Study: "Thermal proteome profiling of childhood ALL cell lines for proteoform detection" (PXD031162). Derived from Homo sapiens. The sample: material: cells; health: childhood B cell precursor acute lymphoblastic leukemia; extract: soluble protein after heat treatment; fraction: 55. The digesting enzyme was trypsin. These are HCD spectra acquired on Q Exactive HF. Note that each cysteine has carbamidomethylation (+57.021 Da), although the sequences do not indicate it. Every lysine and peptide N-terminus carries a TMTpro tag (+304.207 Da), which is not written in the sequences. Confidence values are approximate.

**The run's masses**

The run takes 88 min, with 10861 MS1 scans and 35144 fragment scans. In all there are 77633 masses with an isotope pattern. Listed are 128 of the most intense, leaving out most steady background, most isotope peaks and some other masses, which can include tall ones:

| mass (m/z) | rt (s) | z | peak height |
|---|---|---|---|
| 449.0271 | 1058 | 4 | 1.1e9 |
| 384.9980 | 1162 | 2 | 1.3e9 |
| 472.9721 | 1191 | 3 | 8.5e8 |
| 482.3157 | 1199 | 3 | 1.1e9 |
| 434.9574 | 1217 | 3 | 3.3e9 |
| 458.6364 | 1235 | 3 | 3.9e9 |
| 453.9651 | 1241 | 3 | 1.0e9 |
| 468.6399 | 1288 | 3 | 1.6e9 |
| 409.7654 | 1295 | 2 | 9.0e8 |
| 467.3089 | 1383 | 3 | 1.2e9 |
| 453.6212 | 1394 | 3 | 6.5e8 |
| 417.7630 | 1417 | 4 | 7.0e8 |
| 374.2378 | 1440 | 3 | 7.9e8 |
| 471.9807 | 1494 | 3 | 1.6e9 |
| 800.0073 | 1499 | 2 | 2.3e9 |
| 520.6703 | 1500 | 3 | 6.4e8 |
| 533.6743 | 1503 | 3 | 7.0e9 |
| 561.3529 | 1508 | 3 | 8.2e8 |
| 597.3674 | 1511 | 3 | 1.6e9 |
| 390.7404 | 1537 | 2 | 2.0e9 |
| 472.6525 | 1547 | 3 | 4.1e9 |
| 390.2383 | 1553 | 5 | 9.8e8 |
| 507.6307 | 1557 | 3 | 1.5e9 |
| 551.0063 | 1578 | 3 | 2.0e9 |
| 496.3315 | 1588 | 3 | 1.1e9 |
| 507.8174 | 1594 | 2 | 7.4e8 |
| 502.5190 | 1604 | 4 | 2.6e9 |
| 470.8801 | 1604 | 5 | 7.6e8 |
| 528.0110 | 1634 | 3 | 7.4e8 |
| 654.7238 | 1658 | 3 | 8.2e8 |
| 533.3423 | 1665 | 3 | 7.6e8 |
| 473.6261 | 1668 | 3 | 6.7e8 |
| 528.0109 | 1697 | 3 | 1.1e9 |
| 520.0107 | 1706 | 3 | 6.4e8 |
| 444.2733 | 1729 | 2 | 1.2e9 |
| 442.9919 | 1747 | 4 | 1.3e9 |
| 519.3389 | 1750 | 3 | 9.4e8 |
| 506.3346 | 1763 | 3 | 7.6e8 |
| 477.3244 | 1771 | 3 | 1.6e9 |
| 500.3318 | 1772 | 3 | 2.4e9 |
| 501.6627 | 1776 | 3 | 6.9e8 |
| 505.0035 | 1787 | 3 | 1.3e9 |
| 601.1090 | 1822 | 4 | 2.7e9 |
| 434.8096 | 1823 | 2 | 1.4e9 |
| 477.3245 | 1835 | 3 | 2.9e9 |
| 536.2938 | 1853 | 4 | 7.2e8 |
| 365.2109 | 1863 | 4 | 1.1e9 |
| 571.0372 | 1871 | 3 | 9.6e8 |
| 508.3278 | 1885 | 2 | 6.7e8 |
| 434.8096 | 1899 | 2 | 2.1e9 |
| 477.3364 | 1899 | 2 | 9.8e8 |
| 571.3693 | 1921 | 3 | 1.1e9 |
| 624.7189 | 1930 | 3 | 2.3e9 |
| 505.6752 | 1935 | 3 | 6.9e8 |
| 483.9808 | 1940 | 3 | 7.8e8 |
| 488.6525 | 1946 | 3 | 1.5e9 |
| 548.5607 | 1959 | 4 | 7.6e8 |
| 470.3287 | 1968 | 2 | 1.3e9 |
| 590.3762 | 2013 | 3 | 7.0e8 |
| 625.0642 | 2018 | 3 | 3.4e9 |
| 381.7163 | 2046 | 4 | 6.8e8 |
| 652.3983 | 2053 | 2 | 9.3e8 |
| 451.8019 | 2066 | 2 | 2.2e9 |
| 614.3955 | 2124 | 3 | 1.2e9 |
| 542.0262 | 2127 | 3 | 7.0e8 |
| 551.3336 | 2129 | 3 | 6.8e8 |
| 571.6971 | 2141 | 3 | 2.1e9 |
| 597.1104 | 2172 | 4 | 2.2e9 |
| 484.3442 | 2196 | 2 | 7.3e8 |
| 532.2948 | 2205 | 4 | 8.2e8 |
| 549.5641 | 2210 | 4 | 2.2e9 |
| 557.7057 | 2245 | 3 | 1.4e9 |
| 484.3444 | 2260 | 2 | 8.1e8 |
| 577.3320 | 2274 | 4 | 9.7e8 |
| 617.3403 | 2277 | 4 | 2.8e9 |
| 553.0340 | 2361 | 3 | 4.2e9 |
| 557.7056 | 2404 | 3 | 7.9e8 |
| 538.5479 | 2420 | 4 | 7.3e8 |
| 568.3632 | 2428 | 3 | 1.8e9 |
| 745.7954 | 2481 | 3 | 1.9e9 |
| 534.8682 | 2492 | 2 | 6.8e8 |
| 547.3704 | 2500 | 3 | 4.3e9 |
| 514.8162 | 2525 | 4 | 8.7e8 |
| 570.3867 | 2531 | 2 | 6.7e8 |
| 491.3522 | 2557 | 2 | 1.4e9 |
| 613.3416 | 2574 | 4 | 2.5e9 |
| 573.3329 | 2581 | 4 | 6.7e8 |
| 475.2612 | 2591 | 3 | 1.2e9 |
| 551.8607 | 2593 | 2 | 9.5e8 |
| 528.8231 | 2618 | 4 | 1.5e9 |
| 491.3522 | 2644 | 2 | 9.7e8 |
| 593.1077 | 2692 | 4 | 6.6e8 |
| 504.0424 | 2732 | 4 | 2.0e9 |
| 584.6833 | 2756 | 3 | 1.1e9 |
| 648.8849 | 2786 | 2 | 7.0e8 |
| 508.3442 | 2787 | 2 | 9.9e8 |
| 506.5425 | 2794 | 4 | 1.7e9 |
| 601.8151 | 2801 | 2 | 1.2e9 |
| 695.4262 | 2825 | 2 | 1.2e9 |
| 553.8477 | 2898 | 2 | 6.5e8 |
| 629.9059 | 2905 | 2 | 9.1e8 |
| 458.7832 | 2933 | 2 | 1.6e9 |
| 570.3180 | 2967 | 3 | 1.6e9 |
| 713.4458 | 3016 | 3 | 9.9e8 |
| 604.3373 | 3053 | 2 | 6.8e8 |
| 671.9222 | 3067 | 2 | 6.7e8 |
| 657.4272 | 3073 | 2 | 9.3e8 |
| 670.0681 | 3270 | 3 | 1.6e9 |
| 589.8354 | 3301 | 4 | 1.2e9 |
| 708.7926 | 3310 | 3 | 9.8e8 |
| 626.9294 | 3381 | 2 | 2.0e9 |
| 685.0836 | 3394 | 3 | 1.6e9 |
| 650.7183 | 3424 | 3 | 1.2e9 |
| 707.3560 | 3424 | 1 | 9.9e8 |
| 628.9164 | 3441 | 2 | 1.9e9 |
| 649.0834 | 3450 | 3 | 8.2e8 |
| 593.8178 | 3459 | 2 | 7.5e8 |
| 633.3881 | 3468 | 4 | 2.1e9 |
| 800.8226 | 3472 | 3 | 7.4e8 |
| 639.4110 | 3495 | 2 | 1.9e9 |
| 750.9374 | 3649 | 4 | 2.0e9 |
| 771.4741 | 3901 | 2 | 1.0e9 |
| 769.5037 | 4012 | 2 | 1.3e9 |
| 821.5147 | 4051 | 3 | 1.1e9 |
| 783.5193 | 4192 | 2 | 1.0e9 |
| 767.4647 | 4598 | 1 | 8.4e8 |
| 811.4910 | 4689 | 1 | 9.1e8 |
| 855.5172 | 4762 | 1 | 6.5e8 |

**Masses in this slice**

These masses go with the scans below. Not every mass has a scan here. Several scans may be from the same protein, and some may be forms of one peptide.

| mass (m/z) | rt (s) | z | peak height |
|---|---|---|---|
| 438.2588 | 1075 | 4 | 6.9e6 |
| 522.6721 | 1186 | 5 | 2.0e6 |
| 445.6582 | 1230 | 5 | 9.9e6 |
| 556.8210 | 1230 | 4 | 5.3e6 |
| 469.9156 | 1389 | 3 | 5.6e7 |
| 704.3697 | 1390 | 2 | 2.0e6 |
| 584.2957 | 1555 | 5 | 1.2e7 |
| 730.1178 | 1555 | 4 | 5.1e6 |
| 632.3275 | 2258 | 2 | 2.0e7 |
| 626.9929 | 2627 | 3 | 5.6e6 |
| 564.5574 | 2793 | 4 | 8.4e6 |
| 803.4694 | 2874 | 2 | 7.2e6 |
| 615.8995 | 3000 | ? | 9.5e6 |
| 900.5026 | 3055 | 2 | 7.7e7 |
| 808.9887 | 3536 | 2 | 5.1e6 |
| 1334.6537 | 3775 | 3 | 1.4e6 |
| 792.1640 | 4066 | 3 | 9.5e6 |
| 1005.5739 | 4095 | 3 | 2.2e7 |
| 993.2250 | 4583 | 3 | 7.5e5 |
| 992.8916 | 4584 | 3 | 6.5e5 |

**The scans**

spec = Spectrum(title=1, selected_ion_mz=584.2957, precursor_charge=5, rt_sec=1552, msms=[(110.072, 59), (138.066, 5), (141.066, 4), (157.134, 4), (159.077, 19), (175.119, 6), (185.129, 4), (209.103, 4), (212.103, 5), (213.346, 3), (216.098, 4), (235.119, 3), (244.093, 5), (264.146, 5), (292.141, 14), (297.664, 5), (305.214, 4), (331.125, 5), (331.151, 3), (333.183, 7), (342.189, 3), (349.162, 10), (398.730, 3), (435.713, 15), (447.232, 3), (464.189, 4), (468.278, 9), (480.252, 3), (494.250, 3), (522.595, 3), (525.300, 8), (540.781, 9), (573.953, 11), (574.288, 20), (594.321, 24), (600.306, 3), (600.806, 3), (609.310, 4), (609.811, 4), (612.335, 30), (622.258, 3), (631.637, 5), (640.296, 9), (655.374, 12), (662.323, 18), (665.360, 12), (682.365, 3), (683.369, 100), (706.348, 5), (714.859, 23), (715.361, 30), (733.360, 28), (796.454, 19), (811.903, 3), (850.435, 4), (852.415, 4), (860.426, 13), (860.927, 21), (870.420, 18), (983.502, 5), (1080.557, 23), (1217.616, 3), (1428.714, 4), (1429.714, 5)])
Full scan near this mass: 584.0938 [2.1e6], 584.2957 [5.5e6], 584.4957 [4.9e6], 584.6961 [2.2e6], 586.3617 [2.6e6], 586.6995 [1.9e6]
Labelled peaks: y1 +R (175.119), y4 +NSA (447.232), y6 +SQ (662.323), y7 +A (733.360), y8 +H (870.420), y8²⁺ (435.713), y9 +L (983.502), y10 +P (1080.557), y10²⁺ (540.781), y11 +H (1217.616), y11²⁺ (609.310), y13 +PN (1428.714), y13²⁺ (714.859), y14³⁺ +H (522.595), y15²⁺ +G (811.903), y16²⁺ +P (860.426), y16³⁺ (573.953), b1 +Y (468.278), b2 +G (525.300), b3 +S (612.335), b4 +A (683.369), b5 +L (796.454), y8-H2O (852.415), y11-H2O²⁺ (600.306), y13-NH3²⁺ (706.348), b3-H2O (594.321), b4-H2O (665.360), a4 (655.374), int. SA-H2O (141.066), int. AL-CO (157.134), int. SA (159.077), int. AL (185.129), int. HA (209.103), int. PN (212.103), int. SQ (216.098), int. HP (235.119), int. AGD (244.093), int. PGH (292.141), int. SAGD (331.125), int. HPN (349.162), int. PGHPNH (640.296), imm. H (110.072), tag ion (305.214), y16³⁺ 13C (574.288), y11-H2O²⁺ 13C (600.806), y11²⁺ 13C (609.811), y13²⁺ 13C (715.361), y16²⁺ 13C (860.927), y13 13C (1429.714)
What it could be:
  YGSALASAGDPGHPNHPLHASQNSAR selected as M+1 (0.99)
Source protein: E3 ubiquitin-protein ligase UBR5 (UBR5, O95071)

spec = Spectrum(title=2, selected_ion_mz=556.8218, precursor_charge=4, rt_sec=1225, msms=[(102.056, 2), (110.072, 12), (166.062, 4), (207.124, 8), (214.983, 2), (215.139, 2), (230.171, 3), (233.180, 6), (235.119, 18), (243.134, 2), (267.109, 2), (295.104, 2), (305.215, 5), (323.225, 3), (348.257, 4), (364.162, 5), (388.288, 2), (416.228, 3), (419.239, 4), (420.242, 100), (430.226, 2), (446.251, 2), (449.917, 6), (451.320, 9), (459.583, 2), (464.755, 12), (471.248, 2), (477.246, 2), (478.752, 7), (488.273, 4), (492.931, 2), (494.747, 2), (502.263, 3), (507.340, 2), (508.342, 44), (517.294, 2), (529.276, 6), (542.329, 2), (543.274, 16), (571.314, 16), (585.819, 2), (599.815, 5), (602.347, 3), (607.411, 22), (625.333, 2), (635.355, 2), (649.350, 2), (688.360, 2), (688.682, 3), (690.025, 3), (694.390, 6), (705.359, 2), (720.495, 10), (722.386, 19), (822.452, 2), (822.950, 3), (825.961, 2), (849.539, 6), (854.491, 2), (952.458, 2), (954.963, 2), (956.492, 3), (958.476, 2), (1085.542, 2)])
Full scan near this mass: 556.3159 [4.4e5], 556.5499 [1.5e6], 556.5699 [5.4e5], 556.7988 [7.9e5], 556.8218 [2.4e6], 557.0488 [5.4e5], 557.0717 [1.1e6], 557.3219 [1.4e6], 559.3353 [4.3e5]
Labelled peaks: y1 +K (451.320), y2 +G (508.342), y3 +V (607.411), y4 +L (720.495), y5 +E (849.539), y7²⁺ +PH (542.329), y12²⁺ (854.491), y13³⁺ +P (602.347), b1 +D (420.242), b2 +P (517.294), b7²⁺ (571.314), b10³⁺ +PHE (502.263), int. PH-CO (207.124), int. EL-CO (215.139), int. PH (235.119), int. EL (243.134), int. HE (267.109), int. PHE (364.162), int. PHEL (477.246), int. PPHR (488.273), int. PHRPH (625.333), int. PPHRPH (722.386), imm. E (102.056), imm. H (110.072), tag ion (305.215)
What it could be:
  DPPHRPHPHELVGK (0.99)
Source protein: Transcription factor p65 (RELA, Q04206)

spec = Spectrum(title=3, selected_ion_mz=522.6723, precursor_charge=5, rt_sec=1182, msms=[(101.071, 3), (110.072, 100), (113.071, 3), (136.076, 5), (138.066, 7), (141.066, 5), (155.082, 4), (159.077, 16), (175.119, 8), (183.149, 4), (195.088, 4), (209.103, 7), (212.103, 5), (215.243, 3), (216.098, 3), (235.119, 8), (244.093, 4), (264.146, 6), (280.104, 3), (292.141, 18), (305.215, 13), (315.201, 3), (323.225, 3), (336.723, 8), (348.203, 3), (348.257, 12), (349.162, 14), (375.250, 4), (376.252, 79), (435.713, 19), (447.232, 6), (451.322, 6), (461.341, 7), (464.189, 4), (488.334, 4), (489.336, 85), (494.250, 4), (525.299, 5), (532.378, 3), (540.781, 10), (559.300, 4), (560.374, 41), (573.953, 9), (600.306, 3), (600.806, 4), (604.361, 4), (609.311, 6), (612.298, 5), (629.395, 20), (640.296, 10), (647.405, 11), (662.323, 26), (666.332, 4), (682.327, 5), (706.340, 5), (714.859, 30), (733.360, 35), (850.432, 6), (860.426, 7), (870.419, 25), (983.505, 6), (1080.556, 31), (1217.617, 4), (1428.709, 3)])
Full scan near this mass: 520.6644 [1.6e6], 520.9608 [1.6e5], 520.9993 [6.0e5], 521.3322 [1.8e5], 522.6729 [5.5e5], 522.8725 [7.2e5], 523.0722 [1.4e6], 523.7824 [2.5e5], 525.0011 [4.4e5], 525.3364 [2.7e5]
Labelled peaks: y1 +R (175.119), y4 +NSA (447.232), y6 +SQ (662.323), y7 +A (733.360), y8 +H (870.419), y8²⁺ (435.713), y9 +L (983.505), y10 +P (1080.556), y10²⁺ (540.781), y11 +H (1217.617), y11²⁺ (609.311), y12²⁺ +N (666.332), y13 +P (1428.709), y13²⁺ (714.859), y16²⁺ +PGH (860.426), y16³⁺ (573.953), y17³⁺ +D (612.298), b1 +A (376.252), b2 +L (489.336), b3 +A (560.374), b4 +S (647.405), y11-H2O²⁺ (600.306), y13-NH3²⁺ (706.340), b4-H2O (629.395), a1 (348.257), a2 (461.341), a3 (532.378), int. AS-H2O (141.066), int. PG (155.082), int. AS (159.077), int. GH (195.088), int. HA (209.103), int. PN (212.103), int. SQ (216.098), int. HP (235.119), int. AGD (244.093), int. PGH (292.141), int. HPL (348.203), int. HPN (349.162), int. PNHPL (559.300), int. PGHPNH (640.296), imm. Q (101.071), imm. H (110.072), tag ion (305.215), y11-H2O²⁺ 13C (600.806)
What it could be:
  ALASAGDPGHPNHPLHASQNSAR (0.99)
Source protein: E3 ubiquitin-protein ligase UBR5 (UBR5, O95071)

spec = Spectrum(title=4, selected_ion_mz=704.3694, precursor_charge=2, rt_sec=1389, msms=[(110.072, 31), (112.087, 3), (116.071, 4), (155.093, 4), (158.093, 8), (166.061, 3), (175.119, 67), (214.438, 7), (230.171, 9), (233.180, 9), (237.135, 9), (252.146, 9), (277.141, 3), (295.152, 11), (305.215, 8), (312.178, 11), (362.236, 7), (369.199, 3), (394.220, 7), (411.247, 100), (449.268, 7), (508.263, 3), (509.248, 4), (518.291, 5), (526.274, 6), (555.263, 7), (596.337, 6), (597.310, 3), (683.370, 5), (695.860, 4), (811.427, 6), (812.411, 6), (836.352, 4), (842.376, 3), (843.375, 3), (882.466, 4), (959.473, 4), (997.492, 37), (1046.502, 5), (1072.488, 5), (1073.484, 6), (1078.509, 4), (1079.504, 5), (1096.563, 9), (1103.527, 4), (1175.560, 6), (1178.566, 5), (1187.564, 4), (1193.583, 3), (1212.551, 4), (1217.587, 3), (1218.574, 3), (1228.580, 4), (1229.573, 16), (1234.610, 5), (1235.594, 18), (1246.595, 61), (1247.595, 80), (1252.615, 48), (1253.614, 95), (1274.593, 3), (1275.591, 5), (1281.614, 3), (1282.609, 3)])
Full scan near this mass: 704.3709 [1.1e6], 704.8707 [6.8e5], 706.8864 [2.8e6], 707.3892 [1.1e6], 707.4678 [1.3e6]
Labelled peaks: y1 +R (175.119), y2 +H (312.178), y3 +V (411.247), y4 +D (526.274), y5 +A (597.310), y8 +FSQ (959.473), y9 +S (1046.502), b1 +G (362.236), b2 +S (449.268), b3 +F (596.337), b4 +S (683.370), b5 +Q (811.427), b6 +A (882.466), b7 +D (997.492), b8 +V (1096.563), y1-NH3 (158.093), y2-NH3 (295.152), y3-NH3 (394.220), y4-H2O (508.263), y4-NH3 (509.248), prec-NH3²⁺ (695.860), int. VH (237.135), imm. H (110.072), imm. R-NH3 (112.087), tag ion (305.215)
What it could be:
  GSFSQADVHR (0.99)
Source protein: Transcription factor p65 (RELA, Q04206)

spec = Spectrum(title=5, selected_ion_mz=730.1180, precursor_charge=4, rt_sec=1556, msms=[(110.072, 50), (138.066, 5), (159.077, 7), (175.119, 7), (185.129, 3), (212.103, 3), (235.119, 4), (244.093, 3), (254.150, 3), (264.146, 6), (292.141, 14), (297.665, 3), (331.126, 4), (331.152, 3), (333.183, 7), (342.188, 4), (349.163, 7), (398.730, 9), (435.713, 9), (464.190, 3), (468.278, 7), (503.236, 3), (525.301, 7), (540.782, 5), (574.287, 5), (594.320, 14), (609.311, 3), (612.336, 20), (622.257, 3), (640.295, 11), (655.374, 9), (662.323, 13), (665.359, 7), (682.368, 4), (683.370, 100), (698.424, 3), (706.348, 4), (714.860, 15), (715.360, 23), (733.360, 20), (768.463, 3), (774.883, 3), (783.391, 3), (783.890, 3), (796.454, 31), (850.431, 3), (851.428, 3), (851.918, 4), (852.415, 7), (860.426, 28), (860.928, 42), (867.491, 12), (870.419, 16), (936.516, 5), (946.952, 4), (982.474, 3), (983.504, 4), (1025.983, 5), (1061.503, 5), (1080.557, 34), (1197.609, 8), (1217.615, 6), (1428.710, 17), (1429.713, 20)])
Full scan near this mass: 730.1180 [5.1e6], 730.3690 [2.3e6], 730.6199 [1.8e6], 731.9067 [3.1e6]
Labelled peaks: y1 +R (175.119), y6 (662.323), y7 +A (733.360), y8 +H (870.419), y8²⁺ (435.713), y9 +L (983.504), y10 +P (1080.557), y10²⁺ (540.782), y11 +H (1217.615), y11²⁺ (609.311), y13 +PN (1428.710), y13²⁺ (714.860), y14²⁺ +H (783.391), y16²⁺ +PG (860.426), b1 +Y (468.278), b2 +G (525.301), b3 +S (612.336), b4 +A (683.370), b5 +L (796.454), b6 +A (867.491), b10 (1197.609), b15²⁺ (850.431), y8-H2O (852.415), y13-NH3²⁺ (706.348), y16-H2O²⁺ (851.428), y16-NH3²⁺ (851.918), b3-H2O (594.320), b4-H2O (665.359), b7-H2O (936.516), a4 (655.374), a5 (768.463), int. SA (159.077), int. AL (185.129), int. PN (212.103), int. HP (235.119), int. AGD (244.093), int. PGH (292.141), int. SAGD (331.126), int. HPN (349.163), int. PGHPN (503.236), int. PGHPNH (640.295), imm. H (110.072), y13²⁺ 13C (715.360), y14²⁺ 13C (783.890), y16²⁺ 13C (860.928), y13 13C (1429.713)
What it could be:
  YGSALASAGDPGHPNHPLHASQNSAR selected as M+1 (0.98)
Source protein: E3 ubiquitin-protein ligase UBR5 (UBR5, O95071)

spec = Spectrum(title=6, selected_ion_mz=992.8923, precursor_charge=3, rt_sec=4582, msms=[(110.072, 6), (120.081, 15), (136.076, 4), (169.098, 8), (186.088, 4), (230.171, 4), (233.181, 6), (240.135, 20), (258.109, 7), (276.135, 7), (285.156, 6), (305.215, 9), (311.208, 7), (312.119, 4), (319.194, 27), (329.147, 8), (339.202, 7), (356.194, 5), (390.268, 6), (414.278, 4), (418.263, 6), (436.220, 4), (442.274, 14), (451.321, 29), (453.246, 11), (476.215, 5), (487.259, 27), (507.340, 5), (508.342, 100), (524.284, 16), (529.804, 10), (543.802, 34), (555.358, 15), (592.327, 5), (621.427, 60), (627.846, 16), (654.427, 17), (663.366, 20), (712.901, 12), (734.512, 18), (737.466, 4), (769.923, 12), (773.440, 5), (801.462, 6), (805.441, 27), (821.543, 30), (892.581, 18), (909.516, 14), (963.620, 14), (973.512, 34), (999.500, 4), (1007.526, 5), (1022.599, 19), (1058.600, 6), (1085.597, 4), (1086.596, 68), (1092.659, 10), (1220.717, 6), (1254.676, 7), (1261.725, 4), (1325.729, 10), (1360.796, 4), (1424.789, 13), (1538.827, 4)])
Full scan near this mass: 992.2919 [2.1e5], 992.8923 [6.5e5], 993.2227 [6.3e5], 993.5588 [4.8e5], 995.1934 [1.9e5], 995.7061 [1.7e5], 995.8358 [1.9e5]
Labelled peaks: y1 +K (451.321), y2 +G (508.342), y3 +L (621.427), y4 +L (734.512), y5 +S (821.543), y6 +A (892.581), y7 +A (963.620), y8 +E (1092.659), y9 +Q (1220.717), b1 +H (442.274), b2 +L (555.358), b3 +V (654.427), b4 +M(ox) (801.462), b6 +GD (973.512), b6²⁺ (487.259), b7 +I (1086.596), b7²⁺ (543.802), b8²⁺ +P (592.327), b9 +A (1254.676), b9²⁺ (627.846), b10 +A (1325.729), b10²⁺ (663.366), b11 +V (1424.789), b11²⁺ (712.901), b12 +N (1538.827), b12²⁺ (769.923), b13²⁺ +A (805.441), b16²⁺ +FQE (1007.526), b4-CH4SO (737.466), b6-CH4SO (909.516), b7-CH4SO (1022.599), b10-CH4SO (1261.725), b11-CH4SO (1360.796), a1 (414.278), a7 (1058.600), int. PA (169.098), int. NA (186.088), int. PAA (240.135), int. QE (258.109), int. FQ (276.135), int. AVN (285.156), int. QEA (329.147), int. PAAV (339.202), int. AAVN (356.194), int. PAAVN (453.246), int. AFQE (476.215), int. PAAVNA (524.284), imm. H (110.072), imm. F (120.081), tag ion (305.215)
What it could be:
  HLVM(ox)GDIPAAVNAFQEAASLLGK (0.99)
Source protein: Nuclear autoantigenic sperm protein (NASP, P49321)

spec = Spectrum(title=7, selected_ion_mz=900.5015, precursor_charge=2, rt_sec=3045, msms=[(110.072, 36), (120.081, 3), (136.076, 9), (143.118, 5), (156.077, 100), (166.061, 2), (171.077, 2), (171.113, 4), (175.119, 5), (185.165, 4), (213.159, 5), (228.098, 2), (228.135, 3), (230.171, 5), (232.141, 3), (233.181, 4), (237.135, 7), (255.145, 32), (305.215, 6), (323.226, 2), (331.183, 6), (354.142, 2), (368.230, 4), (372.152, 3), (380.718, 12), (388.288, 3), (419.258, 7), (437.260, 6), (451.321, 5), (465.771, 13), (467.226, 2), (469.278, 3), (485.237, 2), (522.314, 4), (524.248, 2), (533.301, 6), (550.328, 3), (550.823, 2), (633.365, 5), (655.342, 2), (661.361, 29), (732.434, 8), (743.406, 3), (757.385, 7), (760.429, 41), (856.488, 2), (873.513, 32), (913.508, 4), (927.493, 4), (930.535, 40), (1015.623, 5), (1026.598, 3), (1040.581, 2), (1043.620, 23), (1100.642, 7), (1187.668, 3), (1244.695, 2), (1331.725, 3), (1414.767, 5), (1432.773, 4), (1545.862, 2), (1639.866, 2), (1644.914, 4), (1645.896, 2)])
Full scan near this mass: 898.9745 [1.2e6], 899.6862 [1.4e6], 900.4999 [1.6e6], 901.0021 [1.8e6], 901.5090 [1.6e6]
Labelled peaks: y1 +H (156.077), y2 +V (255.145), y3 +I (368.230), y4 +T (469.278), y8 (757.385), y10 +GI (927.493), y11 +L (1040.581), b1 +N (419.258), b2 +N (533.301), b3 +Q (661.361), b4 +V (760.429), b5 +L (873.513), b6 +G (930.535), b7 +I (1043.620), b8 +G (1100.642), b9 +S (1187.668), b10 +G (1244.695), b11 +S (1331.725), b12 +T (1432.773), b13 +I (1545.862), b14 +V (1644.914), y2-H2O (237.135), b4-NH3 (743.406), b5-NH3 (856.488), b6-NH3 (913.508), b7-NH3 (1026.598), b12-H2O (1414.767), a3 (633.365), a4 (732.434), a7 (1015.623), int. LG-CO (143.118), int. LG (171.113), int. VL-CO (185.165), int. VL (213.159), int. QV (228.135), imm. H (110.072), tag ion (305.215)
What it could be:
  NNQVLGIGSGSTIVH (0.99)
Source protein: Ribose-5-phosphate isomerase (RPIA, P49247)

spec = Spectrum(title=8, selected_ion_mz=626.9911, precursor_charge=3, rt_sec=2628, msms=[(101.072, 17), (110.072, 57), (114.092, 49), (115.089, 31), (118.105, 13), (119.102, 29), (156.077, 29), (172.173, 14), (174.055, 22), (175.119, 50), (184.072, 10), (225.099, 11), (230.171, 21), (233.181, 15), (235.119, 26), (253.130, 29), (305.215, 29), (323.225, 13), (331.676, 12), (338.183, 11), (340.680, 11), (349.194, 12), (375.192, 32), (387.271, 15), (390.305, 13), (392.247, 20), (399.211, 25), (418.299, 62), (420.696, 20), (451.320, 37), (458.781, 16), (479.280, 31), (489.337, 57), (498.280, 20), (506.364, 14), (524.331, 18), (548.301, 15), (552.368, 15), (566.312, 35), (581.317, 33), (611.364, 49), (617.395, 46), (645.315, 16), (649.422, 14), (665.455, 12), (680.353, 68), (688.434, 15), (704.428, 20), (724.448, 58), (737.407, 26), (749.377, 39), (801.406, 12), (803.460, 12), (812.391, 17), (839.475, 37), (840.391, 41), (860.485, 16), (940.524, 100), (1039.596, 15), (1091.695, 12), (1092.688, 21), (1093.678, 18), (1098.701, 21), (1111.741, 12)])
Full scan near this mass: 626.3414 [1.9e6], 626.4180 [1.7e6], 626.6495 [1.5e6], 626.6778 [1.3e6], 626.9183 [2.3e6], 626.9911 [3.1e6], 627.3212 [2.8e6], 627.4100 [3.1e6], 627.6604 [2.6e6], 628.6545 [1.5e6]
Labelled peaks: y1 +R (175.119), y3 +LV (387.271), y4 +H (524.331), y5 +S (611.364), y6 +I (724.448), y7 +D (839.475), y8 +T (940.524), y9 +V (1039.596), b1 +S (392.247), b2 +S (479.280), b3 +S (566.312), b4 +N (680.353), b5 +C (840.391), b3-H2O (548.301), a5 (812.391), int. ISH (338.183), imm. H (110.072), tag ion (305.215)
What it could be:
  SSSNCVTDISHLVR (0.90)
Source protein: Nuclear autoantigenic sperm protein (NASP, P49321)

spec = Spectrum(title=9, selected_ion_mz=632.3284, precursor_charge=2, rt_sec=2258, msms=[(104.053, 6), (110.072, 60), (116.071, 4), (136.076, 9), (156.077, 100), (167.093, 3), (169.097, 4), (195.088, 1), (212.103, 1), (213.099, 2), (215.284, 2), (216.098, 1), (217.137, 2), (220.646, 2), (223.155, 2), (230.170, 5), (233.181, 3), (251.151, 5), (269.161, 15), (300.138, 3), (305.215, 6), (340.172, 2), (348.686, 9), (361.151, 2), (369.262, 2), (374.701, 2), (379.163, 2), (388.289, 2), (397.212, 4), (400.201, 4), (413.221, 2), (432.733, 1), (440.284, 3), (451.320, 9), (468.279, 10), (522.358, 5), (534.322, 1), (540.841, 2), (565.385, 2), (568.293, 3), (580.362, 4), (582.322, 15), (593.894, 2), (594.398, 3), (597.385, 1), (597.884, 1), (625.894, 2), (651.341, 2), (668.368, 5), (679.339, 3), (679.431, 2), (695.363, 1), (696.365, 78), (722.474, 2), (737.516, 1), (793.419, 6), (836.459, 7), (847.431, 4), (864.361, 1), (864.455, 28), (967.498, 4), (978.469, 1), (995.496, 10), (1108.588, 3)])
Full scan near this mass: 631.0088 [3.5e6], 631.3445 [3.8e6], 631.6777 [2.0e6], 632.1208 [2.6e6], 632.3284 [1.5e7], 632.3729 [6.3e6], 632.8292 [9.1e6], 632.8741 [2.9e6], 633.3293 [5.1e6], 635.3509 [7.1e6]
Labelled peaks: y1 +H (156.077), y2 +L (269.161), y3 +M (400.201), y5 +PA (568.293), b1 +Y (468.279), b2 +N (582.322), b3 +N (696.365), b4 +P (793.419), b5 +A (864.455), b6 +M (995.496), b7 +L (1108.588), y2-H2O (251.151), b3-NH3 (679.339), b5-NH3 (847.431), b6-NH3 (978.469), a1 (440.284), a3 (668.368), a5 (836.459), a6 (967.498), int. PA (169.097), int. NP (212.103), int. PAM (300.138), int. PAML (413.221), imm. M (104.053), imm. H (110.072), imm. Y (136.076), tag ion (305.215)
What it could be:
  YNNPAMLH (0.99)
Source protein: COP9 signalosome complex subunit 3 (COPS3, Q9UNS2)

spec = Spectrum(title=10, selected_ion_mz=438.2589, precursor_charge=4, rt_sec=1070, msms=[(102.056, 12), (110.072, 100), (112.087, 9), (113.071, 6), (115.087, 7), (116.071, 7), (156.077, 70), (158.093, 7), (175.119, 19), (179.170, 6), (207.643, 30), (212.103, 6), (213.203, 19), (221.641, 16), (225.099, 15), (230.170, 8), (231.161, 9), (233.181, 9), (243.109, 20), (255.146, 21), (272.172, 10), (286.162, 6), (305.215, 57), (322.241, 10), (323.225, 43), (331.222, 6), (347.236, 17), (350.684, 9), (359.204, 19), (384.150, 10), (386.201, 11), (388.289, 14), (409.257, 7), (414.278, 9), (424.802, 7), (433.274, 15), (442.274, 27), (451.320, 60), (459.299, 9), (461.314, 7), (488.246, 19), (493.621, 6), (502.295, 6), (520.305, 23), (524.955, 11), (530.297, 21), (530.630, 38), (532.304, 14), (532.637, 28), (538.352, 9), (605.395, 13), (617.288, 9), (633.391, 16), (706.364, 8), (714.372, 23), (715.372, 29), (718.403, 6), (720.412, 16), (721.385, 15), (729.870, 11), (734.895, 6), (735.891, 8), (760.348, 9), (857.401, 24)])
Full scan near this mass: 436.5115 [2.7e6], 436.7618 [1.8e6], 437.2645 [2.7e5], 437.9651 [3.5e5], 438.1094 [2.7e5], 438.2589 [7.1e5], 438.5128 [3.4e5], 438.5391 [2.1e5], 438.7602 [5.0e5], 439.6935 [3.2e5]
Labelled peaks: y1 +R (175.119), y2 +P (272.172), y3 +S (359.204), y4 +E (488.246), y5 +E (617.288), y6 +E(me) (760.348), y7 +P (857.401), b1 +R (461.314), b1²⁺ (231.161), b7³⁺ (493.621), y1-NH3 (158.093), y2-NH3 (255.146), imm. E (102.056), imm. R-NH3 (112.087), tag ion (305.215)
What it could be:
  RKPE(me)EESPR (0.35)
Source protein: Nuclear autoantigenic sperm protein (NASP, P49321), if the peptide is right

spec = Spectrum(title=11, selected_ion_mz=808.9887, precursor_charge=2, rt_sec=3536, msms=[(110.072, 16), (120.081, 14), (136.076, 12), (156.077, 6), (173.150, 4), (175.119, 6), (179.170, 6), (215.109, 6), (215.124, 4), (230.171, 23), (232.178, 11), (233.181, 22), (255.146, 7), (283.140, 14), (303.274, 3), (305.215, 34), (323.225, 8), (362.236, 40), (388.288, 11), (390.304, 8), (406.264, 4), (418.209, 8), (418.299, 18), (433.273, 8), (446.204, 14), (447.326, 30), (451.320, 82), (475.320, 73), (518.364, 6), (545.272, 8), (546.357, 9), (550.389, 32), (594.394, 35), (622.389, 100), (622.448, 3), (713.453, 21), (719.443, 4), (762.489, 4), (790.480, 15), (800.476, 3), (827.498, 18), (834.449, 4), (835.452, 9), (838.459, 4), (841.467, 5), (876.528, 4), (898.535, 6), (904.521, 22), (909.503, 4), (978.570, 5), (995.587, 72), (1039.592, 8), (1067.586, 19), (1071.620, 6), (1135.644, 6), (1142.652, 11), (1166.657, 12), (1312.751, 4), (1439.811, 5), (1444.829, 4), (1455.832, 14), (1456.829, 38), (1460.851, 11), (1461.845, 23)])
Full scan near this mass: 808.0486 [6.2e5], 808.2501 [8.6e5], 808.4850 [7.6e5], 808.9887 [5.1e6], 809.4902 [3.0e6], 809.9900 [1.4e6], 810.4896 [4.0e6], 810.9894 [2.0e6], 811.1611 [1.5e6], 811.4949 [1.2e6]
Labelled peaks: y1 +K (451.320), y2 +V (550.389), y3 +Y (713.453), y4 +N (827.498), y5 +A (898.535), y6 +P (995.587), y7 +F (1142.652), b1 +G (362.236), b2 +L (475.320), b3 +F (622.389), b4 +P (719.443), b5 +A (790.480), b6 +N (904.521), b7 +Y (1067.586), b8 +V (1166.657), a2 (447.326), a3 (594.394), a5 (762.489), a6 (876.528), a7 (1039.592), prec-NH3²⁺ (800.476), int. PAN (283.140), int. PANY (446.204), int. PANYV (545.272), imm. F (120.081), imm. Y (136.076), tag ion (305.215)
What it could be:
  GLFPANYVK (0.98)
Source protein: Hematopoietic lineage cell-specific protein (HCLS1, P14317) (or a close relative)

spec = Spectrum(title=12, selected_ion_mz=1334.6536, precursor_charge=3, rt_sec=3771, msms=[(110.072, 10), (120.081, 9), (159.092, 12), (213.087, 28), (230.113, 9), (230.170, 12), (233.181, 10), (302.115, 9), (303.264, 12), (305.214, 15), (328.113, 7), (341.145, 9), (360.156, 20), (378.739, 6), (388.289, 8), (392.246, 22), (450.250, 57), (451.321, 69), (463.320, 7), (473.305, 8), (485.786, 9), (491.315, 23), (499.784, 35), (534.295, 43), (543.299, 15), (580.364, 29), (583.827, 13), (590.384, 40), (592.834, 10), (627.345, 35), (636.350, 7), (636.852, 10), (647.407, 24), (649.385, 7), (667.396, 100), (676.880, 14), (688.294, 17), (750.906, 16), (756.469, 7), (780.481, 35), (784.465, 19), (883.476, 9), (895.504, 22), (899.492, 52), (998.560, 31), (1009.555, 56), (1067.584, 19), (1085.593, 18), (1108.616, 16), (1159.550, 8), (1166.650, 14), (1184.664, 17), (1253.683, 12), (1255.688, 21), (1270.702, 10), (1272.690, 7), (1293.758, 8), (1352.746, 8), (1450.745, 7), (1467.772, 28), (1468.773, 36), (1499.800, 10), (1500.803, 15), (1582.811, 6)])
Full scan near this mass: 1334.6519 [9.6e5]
Labelled peaks: y1 +K (451.321), y2 +E (580.364), y3 +S (667.396), y4 +I (780.481), y5 +D (895.504), y6 +N (1009.555), y7 +V (1108.616), y8 +F (1255.688), y10 +PD (1467.772), b1 +S (392.246), b2 +V (491.315), b3 +V (590.384), b4 +G (647.407), b5 +H (784.465), b6 +D (899.492), b6²⁺ (450.250), b7 +V (998.560), b7²⁺ (499.784), b8 +S (1085.593), b8²⁺ (543.299), b9 +V (1184.664), b9²⁺ (592.834), b10²⁺ +S (636.350), b12 +VE (1499.800), y3-H2O (649.385), y10-NH3 (1450.745), b2-H2O (473.305), b8-H2O (1067.584), b8-H2O²⁺ (534.295), b9-H2O (1166.650), b9-H2O²⁺ (583.827), b10-H2O (1253.683), b10-H2O²⁺ (627.345), b11-H2O (1352.746), b11-H2O²⁺ (676.880), a2 (463.320), a5 (756.469), int. DP (213.087), int. TQ (230.113), int. DW (302.115), int. DPD (328.113), int. PDF (360.156), int. PDFVND (688.294), imm. H (110.072), imm. F (120.081), imm. W (159.092), tag ion (305.214), b10²⁺ 13C (636.852), y10 13C (1468.773), b12 13C (1500.803)
What it could be:
  SVVGHDVSVSVETQGDDWDTDPDFVNDISEK selected as M+2 (0.98)
Source protein: Hematopoietic lineage cell-specific protein (HCLS1, P14317)

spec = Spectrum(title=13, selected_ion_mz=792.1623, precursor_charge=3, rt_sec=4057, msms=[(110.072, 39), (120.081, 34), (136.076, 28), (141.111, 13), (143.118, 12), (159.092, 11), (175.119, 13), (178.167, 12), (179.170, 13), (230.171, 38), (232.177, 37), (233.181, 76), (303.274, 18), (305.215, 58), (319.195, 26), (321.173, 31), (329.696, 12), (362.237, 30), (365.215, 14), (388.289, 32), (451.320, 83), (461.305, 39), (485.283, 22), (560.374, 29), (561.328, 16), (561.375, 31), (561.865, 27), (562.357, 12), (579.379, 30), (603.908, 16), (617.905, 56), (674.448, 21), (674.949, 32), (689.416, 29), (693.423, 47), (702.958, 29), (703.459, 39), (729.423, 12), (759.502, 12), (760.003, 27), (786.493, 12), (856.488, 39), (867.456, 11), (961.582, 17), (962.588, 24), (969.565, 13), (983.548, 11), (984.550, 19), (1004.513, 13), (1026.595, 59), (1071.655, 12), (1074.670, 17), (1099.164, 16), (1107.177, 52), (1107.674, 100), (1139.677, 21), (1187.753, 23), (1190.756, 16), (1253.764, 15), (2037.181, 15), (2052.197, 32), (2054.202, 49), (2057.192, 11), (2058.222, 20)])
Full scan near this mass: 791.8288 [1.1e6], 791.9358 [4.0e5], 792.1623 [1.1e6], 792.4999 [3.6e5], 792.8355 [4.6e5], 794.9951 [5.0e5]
Labelled peaks: y1 +K (451.320), y2 +Q (579.379), y3 +N (693.423), y4 +Y (856.488), y5 +L (969.565), y6 +G (1026.595), y7 +I (1139.677), b1 +G (362.237), b2 +V (461.305), b3 +V (560.374), b4 +E (689.416), b6²⁺ +KL (617.905), b7²⁺ +I (674.448), b8²⁺ +G (702.958), b9²⁺ +L (759.502), y2-NH3 (562.357), imm. Y (136.076), tag ion (305.215), b3 13C (561.375), b7²⁺ 13C (674.949), b8²⁺ 13C (703.459), b9²⁺ 13C (760.003)
What it could be:
  GVVEKLIGLYNQK selected as M+1 (0.99)
Source protein: Synaptic vesicle membrane protein VAT-1 homolog-like (VAT1L, Q9HCJ6)

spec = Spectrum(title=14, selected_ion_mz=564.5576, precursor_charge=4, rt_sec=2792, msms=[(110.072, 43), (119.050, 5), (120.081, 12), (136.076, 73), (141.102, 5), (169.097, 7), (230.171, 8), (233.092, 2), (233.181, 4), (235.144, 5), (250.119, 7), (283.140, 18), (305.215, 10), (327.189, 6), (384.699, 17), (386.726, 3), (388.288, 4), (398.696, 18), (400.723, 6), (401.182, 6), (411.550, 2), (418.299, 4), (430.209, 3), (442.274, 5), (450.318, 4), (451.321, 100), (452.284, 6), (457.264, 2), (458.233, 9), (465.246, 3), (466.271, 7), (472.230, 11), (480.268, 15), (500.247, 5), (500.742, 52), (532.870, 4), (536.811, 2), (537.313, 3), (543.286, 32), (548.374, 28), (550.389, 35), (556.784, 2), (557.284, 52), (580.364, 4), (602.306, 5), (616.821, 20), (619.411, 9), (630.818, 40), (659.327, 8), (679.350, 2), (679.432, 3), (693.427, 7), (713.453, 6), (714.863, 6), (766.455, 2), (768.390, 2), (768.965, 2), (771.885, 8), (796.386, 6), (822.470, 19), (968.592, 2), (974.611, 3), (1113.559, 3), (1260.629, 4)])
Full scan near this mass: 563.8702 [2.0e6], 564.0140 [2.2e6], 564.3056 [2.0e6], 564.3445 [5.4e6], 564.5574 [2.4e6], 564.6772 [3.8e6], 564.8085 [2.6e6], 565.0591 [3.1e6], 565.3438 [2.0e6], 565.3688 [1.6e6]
Against scan 11, this peptide measures about 638.24 Da heavier. Recurring here: that scan's y1, y2 and y3. Moved by the same mass: scan 11's b2 to 1113.559 (b7 here), b3 to 1260.629 (b8 here).
Labelled peaks: y1 +K (451.321), y2 +V (550.389), y3 +Y (713.453), b1 +C (465.246), b2 +H (602.306), b3 +G (659.327), b4 +H (796.386), b4²⁺ (398.696), b5²⁺ +F (472.230), b6²⁺ +G (500.742), b7 +L (1113.559), b7²⁺ (557.284), b8 +F (1260.629), b8²⁺ (630.818), b9²⁺ +P (679.350), b10²⁺ +A (714.863), b11²⁺ +N (771.885), a4 (768.390), int. PA-CO (141.102), int. PA (169.097), int. PAN (283.140), int. FPAN (430.209), imm. H (110.072), imm. F (120.081), imm. Y (136.076), tag ion (305.215)
What it could be:
  CHGHFGLFPANYVK (0.99)
Source protein: Hematopoietic lineage cell-specific protein (HCLS1, P14317)

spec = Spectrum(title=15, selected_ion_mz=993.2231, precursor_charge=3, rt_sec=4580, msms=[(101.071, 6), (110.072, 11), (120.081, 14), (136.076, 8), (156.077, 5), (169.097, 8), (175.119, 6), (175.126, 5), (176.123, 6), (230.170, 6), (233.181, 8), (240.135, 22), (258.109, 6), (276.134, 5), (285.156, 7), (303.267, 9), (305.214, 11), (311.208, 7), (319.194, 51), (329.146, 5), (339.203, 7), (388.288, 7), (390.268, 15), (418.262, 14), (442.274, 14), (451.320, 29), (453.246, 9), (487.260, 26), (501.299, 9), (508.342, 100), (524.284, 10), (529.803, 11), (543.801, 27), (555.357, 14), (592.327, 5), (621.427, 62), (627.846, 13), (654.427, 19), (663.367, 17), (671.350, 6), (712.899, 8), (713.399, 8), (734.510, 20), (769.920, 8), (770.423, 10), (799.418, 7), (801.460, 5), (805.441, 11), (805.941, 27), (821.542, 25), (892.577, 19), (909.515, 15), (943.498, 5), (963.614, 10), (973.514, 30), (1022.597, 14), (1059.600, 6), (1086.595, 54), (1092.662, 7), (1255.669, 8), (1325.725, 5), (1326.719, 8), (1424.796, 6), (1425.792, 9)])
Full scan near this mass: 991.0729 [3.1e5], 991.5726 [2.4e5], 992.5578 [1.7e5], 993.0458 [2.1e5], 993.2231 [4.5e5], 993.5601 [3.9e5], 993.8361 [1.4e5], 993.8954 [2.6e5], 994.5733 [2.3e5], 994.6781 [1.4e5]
Labelled peaks: y1 +K (451.320), y2 +G (508.342), y3 +L (621.427), y4 +L (734.510), y5 +S (821.542), y6 +A (892.577), y7 +A (963.614), y8 +E (1092.662), b1 +H (442.274), b2 +L (555.357), b3 +V (654.427), b4 +M(ox) (801.460), b6 +GD (973.514), b6²⁺ (487.260), b7 +I (1086.595), b7²⁺ (543.801), b8²⁺ +P (592.327), b9²⁺ +A (627.846), b10 +A (1325.725), b10²⁺ (663.367), b11 +V (1424.796), b11²⁺ (712.899), b12²⁺ +N (769.920), b13²⁺ +A (805.441), b6-CH4SO (909.515), b7-CH4SO (1022.597), int. PA (169.097), int. PAA (240.135), int. QE (258.109), int. FQ (276.134), int. AVN (285.156), int. QEA (329.146), int. PAAV (339.203), int. PAAVN (453.246), int. PAAVNA (524.284), imm. Q (101.071), imm. H (110.072), imm. F (120.081), tag ion (305.214), b11²⁺ 13C (713.399), b12²⁺ 13C (770.423), b13²⁺ 13C (805.941), b10 13C (1326.719), b11 13C (1425.792)
What it could be:
  HLVM(ox)GDIPAAVNAFQEAASLLGK selected as M+1 (0.80)
  HLVM(ox)GDIPAAVNAFQ(deam)EAASLLGK (0.05)
Source protein: Nuclear autoantigenic sperm protein (NASP, P49321)

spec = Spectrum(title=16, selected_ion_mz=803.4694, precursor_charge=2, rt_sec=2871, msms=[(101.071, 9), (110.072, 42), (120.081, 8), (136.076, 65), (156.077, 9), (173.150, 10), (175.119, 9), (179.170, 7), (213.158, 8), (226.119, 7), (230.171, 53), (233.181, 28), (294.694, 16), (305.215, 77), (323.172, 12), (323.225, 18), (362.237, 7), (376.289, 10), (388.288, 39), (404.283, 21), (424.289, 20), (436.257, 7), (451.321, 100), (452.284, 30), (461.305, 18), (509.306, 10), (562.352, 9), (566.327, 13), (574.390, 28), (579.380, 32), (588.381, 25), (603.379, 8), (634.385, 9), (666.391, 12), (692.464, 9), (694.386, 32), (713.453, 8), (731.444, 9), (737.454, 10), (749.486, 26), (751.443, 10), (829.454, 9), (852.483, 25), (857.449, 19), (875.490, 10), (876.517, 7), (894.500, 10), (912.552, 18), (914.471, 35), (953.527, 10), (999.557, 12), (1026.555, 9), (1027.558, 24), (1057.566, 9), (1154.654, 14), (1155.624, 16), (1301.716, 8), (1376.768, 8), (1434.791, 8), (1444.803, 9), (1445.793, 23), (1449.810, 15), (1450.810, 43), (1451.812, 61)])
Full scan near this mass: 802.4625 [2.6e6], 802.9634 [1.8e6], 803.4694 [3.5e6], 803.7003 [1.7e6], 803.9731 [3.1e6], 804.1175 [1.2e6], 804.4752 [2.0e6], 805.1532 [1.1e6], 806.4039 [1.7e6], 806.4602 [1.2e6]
Labelled peaks: y1 +K (451.321), y2 +Q (579.380), y3 +I (692.464), y4 +G (749.486), y5 +Y (912.552), y8 +GGQ (1154.654), b1 +F (452.284), b2 +G (509.306), b3 +G (566.327), b4 +Q (694.386), b5 +Y (857.449), b6 +G (914.471), b7 +I (1027.558), b8 +Q (1155.624), y2-NH3 (562.352), a1 (424.289), a4 (666.391), a5 (829.454), a7 (999.557), imm. Q (101.071), imm. F (120.081), imm. Y (136.076), tag ion (305.215)
What it could be:
  FGGQYGIQK (0.99)
Source protein: Hematopoietic lineage cell-specific protein (HCLS1, P14317)

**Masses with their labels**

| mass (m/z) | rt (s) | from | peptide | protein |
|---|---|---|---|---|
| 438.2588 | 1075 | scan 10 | RKPE(me)EESPR (only a guess) | NASP, if the peptide is right |
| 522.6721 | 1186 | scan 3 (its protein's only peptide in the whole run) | ALASAGDPGHPNHPLHASQNSAR | UBR5 (rests on one peptide) |
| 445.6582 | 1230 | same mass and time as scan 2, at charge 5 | DPPHRPHPHELVGK | RELA |
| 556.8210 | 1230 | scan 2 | DPPHRPHPHELVGK | RELA |
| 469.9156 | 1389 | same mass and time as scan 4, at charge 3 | GSFSQADVHR | RELA |
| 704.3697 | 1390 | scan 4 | GSFSQADVHR | RELA |
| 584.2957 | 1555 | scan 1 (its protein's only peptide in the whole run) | YGSALASAGDPGHPNHPLHASQNSAR selected as M+1 | UBR5 (rests on one peptide) |
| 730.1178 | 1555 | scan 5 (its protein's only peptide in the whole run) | YGSALASAGDPGHPNHPLHASQNSAR selected as M+1 | UBR5 (rests on one peptide) |
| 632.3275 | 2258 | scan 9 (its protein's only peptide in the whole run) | YNNPAMLH | COPS3 (rests on one peptide) |
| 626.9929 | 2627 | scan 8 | SSSNCVTDISHLVR | NASP |
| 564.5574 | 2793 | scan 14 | CHGHFGLFPANYVK | HCLS1 |
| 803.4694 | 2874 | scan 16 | FGGQYGIQK | HCLS1 |
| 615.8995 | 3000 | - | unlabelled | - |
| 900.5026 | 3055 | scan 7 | NNQVLGIGSGSTIVH | RPIA |
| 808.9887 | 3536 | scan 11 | GLFPANYVK | HCLS1 (or a close relative) |
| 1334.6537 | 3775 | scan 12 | SVVGHDVSVSVETQGDDWDTDPDFVNDISEK selected as M+2 | HCLS1 |
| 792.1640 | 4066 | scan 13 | GVVEKLIGLYNQK selected as M+1 | VAT1L |
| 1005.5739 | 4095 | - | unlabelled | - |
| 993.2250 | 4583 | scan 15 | HLVM(ox)GDIPAAVNAFQEAASLLGK selected as M+1 (modification uncertain) | NASP |
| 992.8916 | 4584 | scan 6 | HLVM(ox)GDIPAAVNAFQEAASLLGK | NASP |

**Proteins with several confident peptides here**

- Scans 1, 3 and 5: 2 peptides of E3 ubiquitin-protein ligase UBR5 (UBR5, O95071). These scans cover residues 1855-1880 of its 2799 residues.
- Scans 2 and 4: 2 peptides of Transcription factor p65 (RELA, Q04206). These scans cover residues 80-93 and 237-246 of its 551 residues.
- Scans 6, 8 and 15: 2 peptides of Nuclear autoantigenic sperm protein (NASP, P49321). These scans cover residues 53-75 and 704-717 of its 788 residues. Scan 10 may belong here too.
- Scans 11, 12, 14 and 16: 4 peptides of Hematopoietic lineage cell-specific protein (HCLS1, P14317). These scans cover residues 4-34, 194-202 and 470-483 of its 486 residues. 1 of the peptides could also come from a close relative.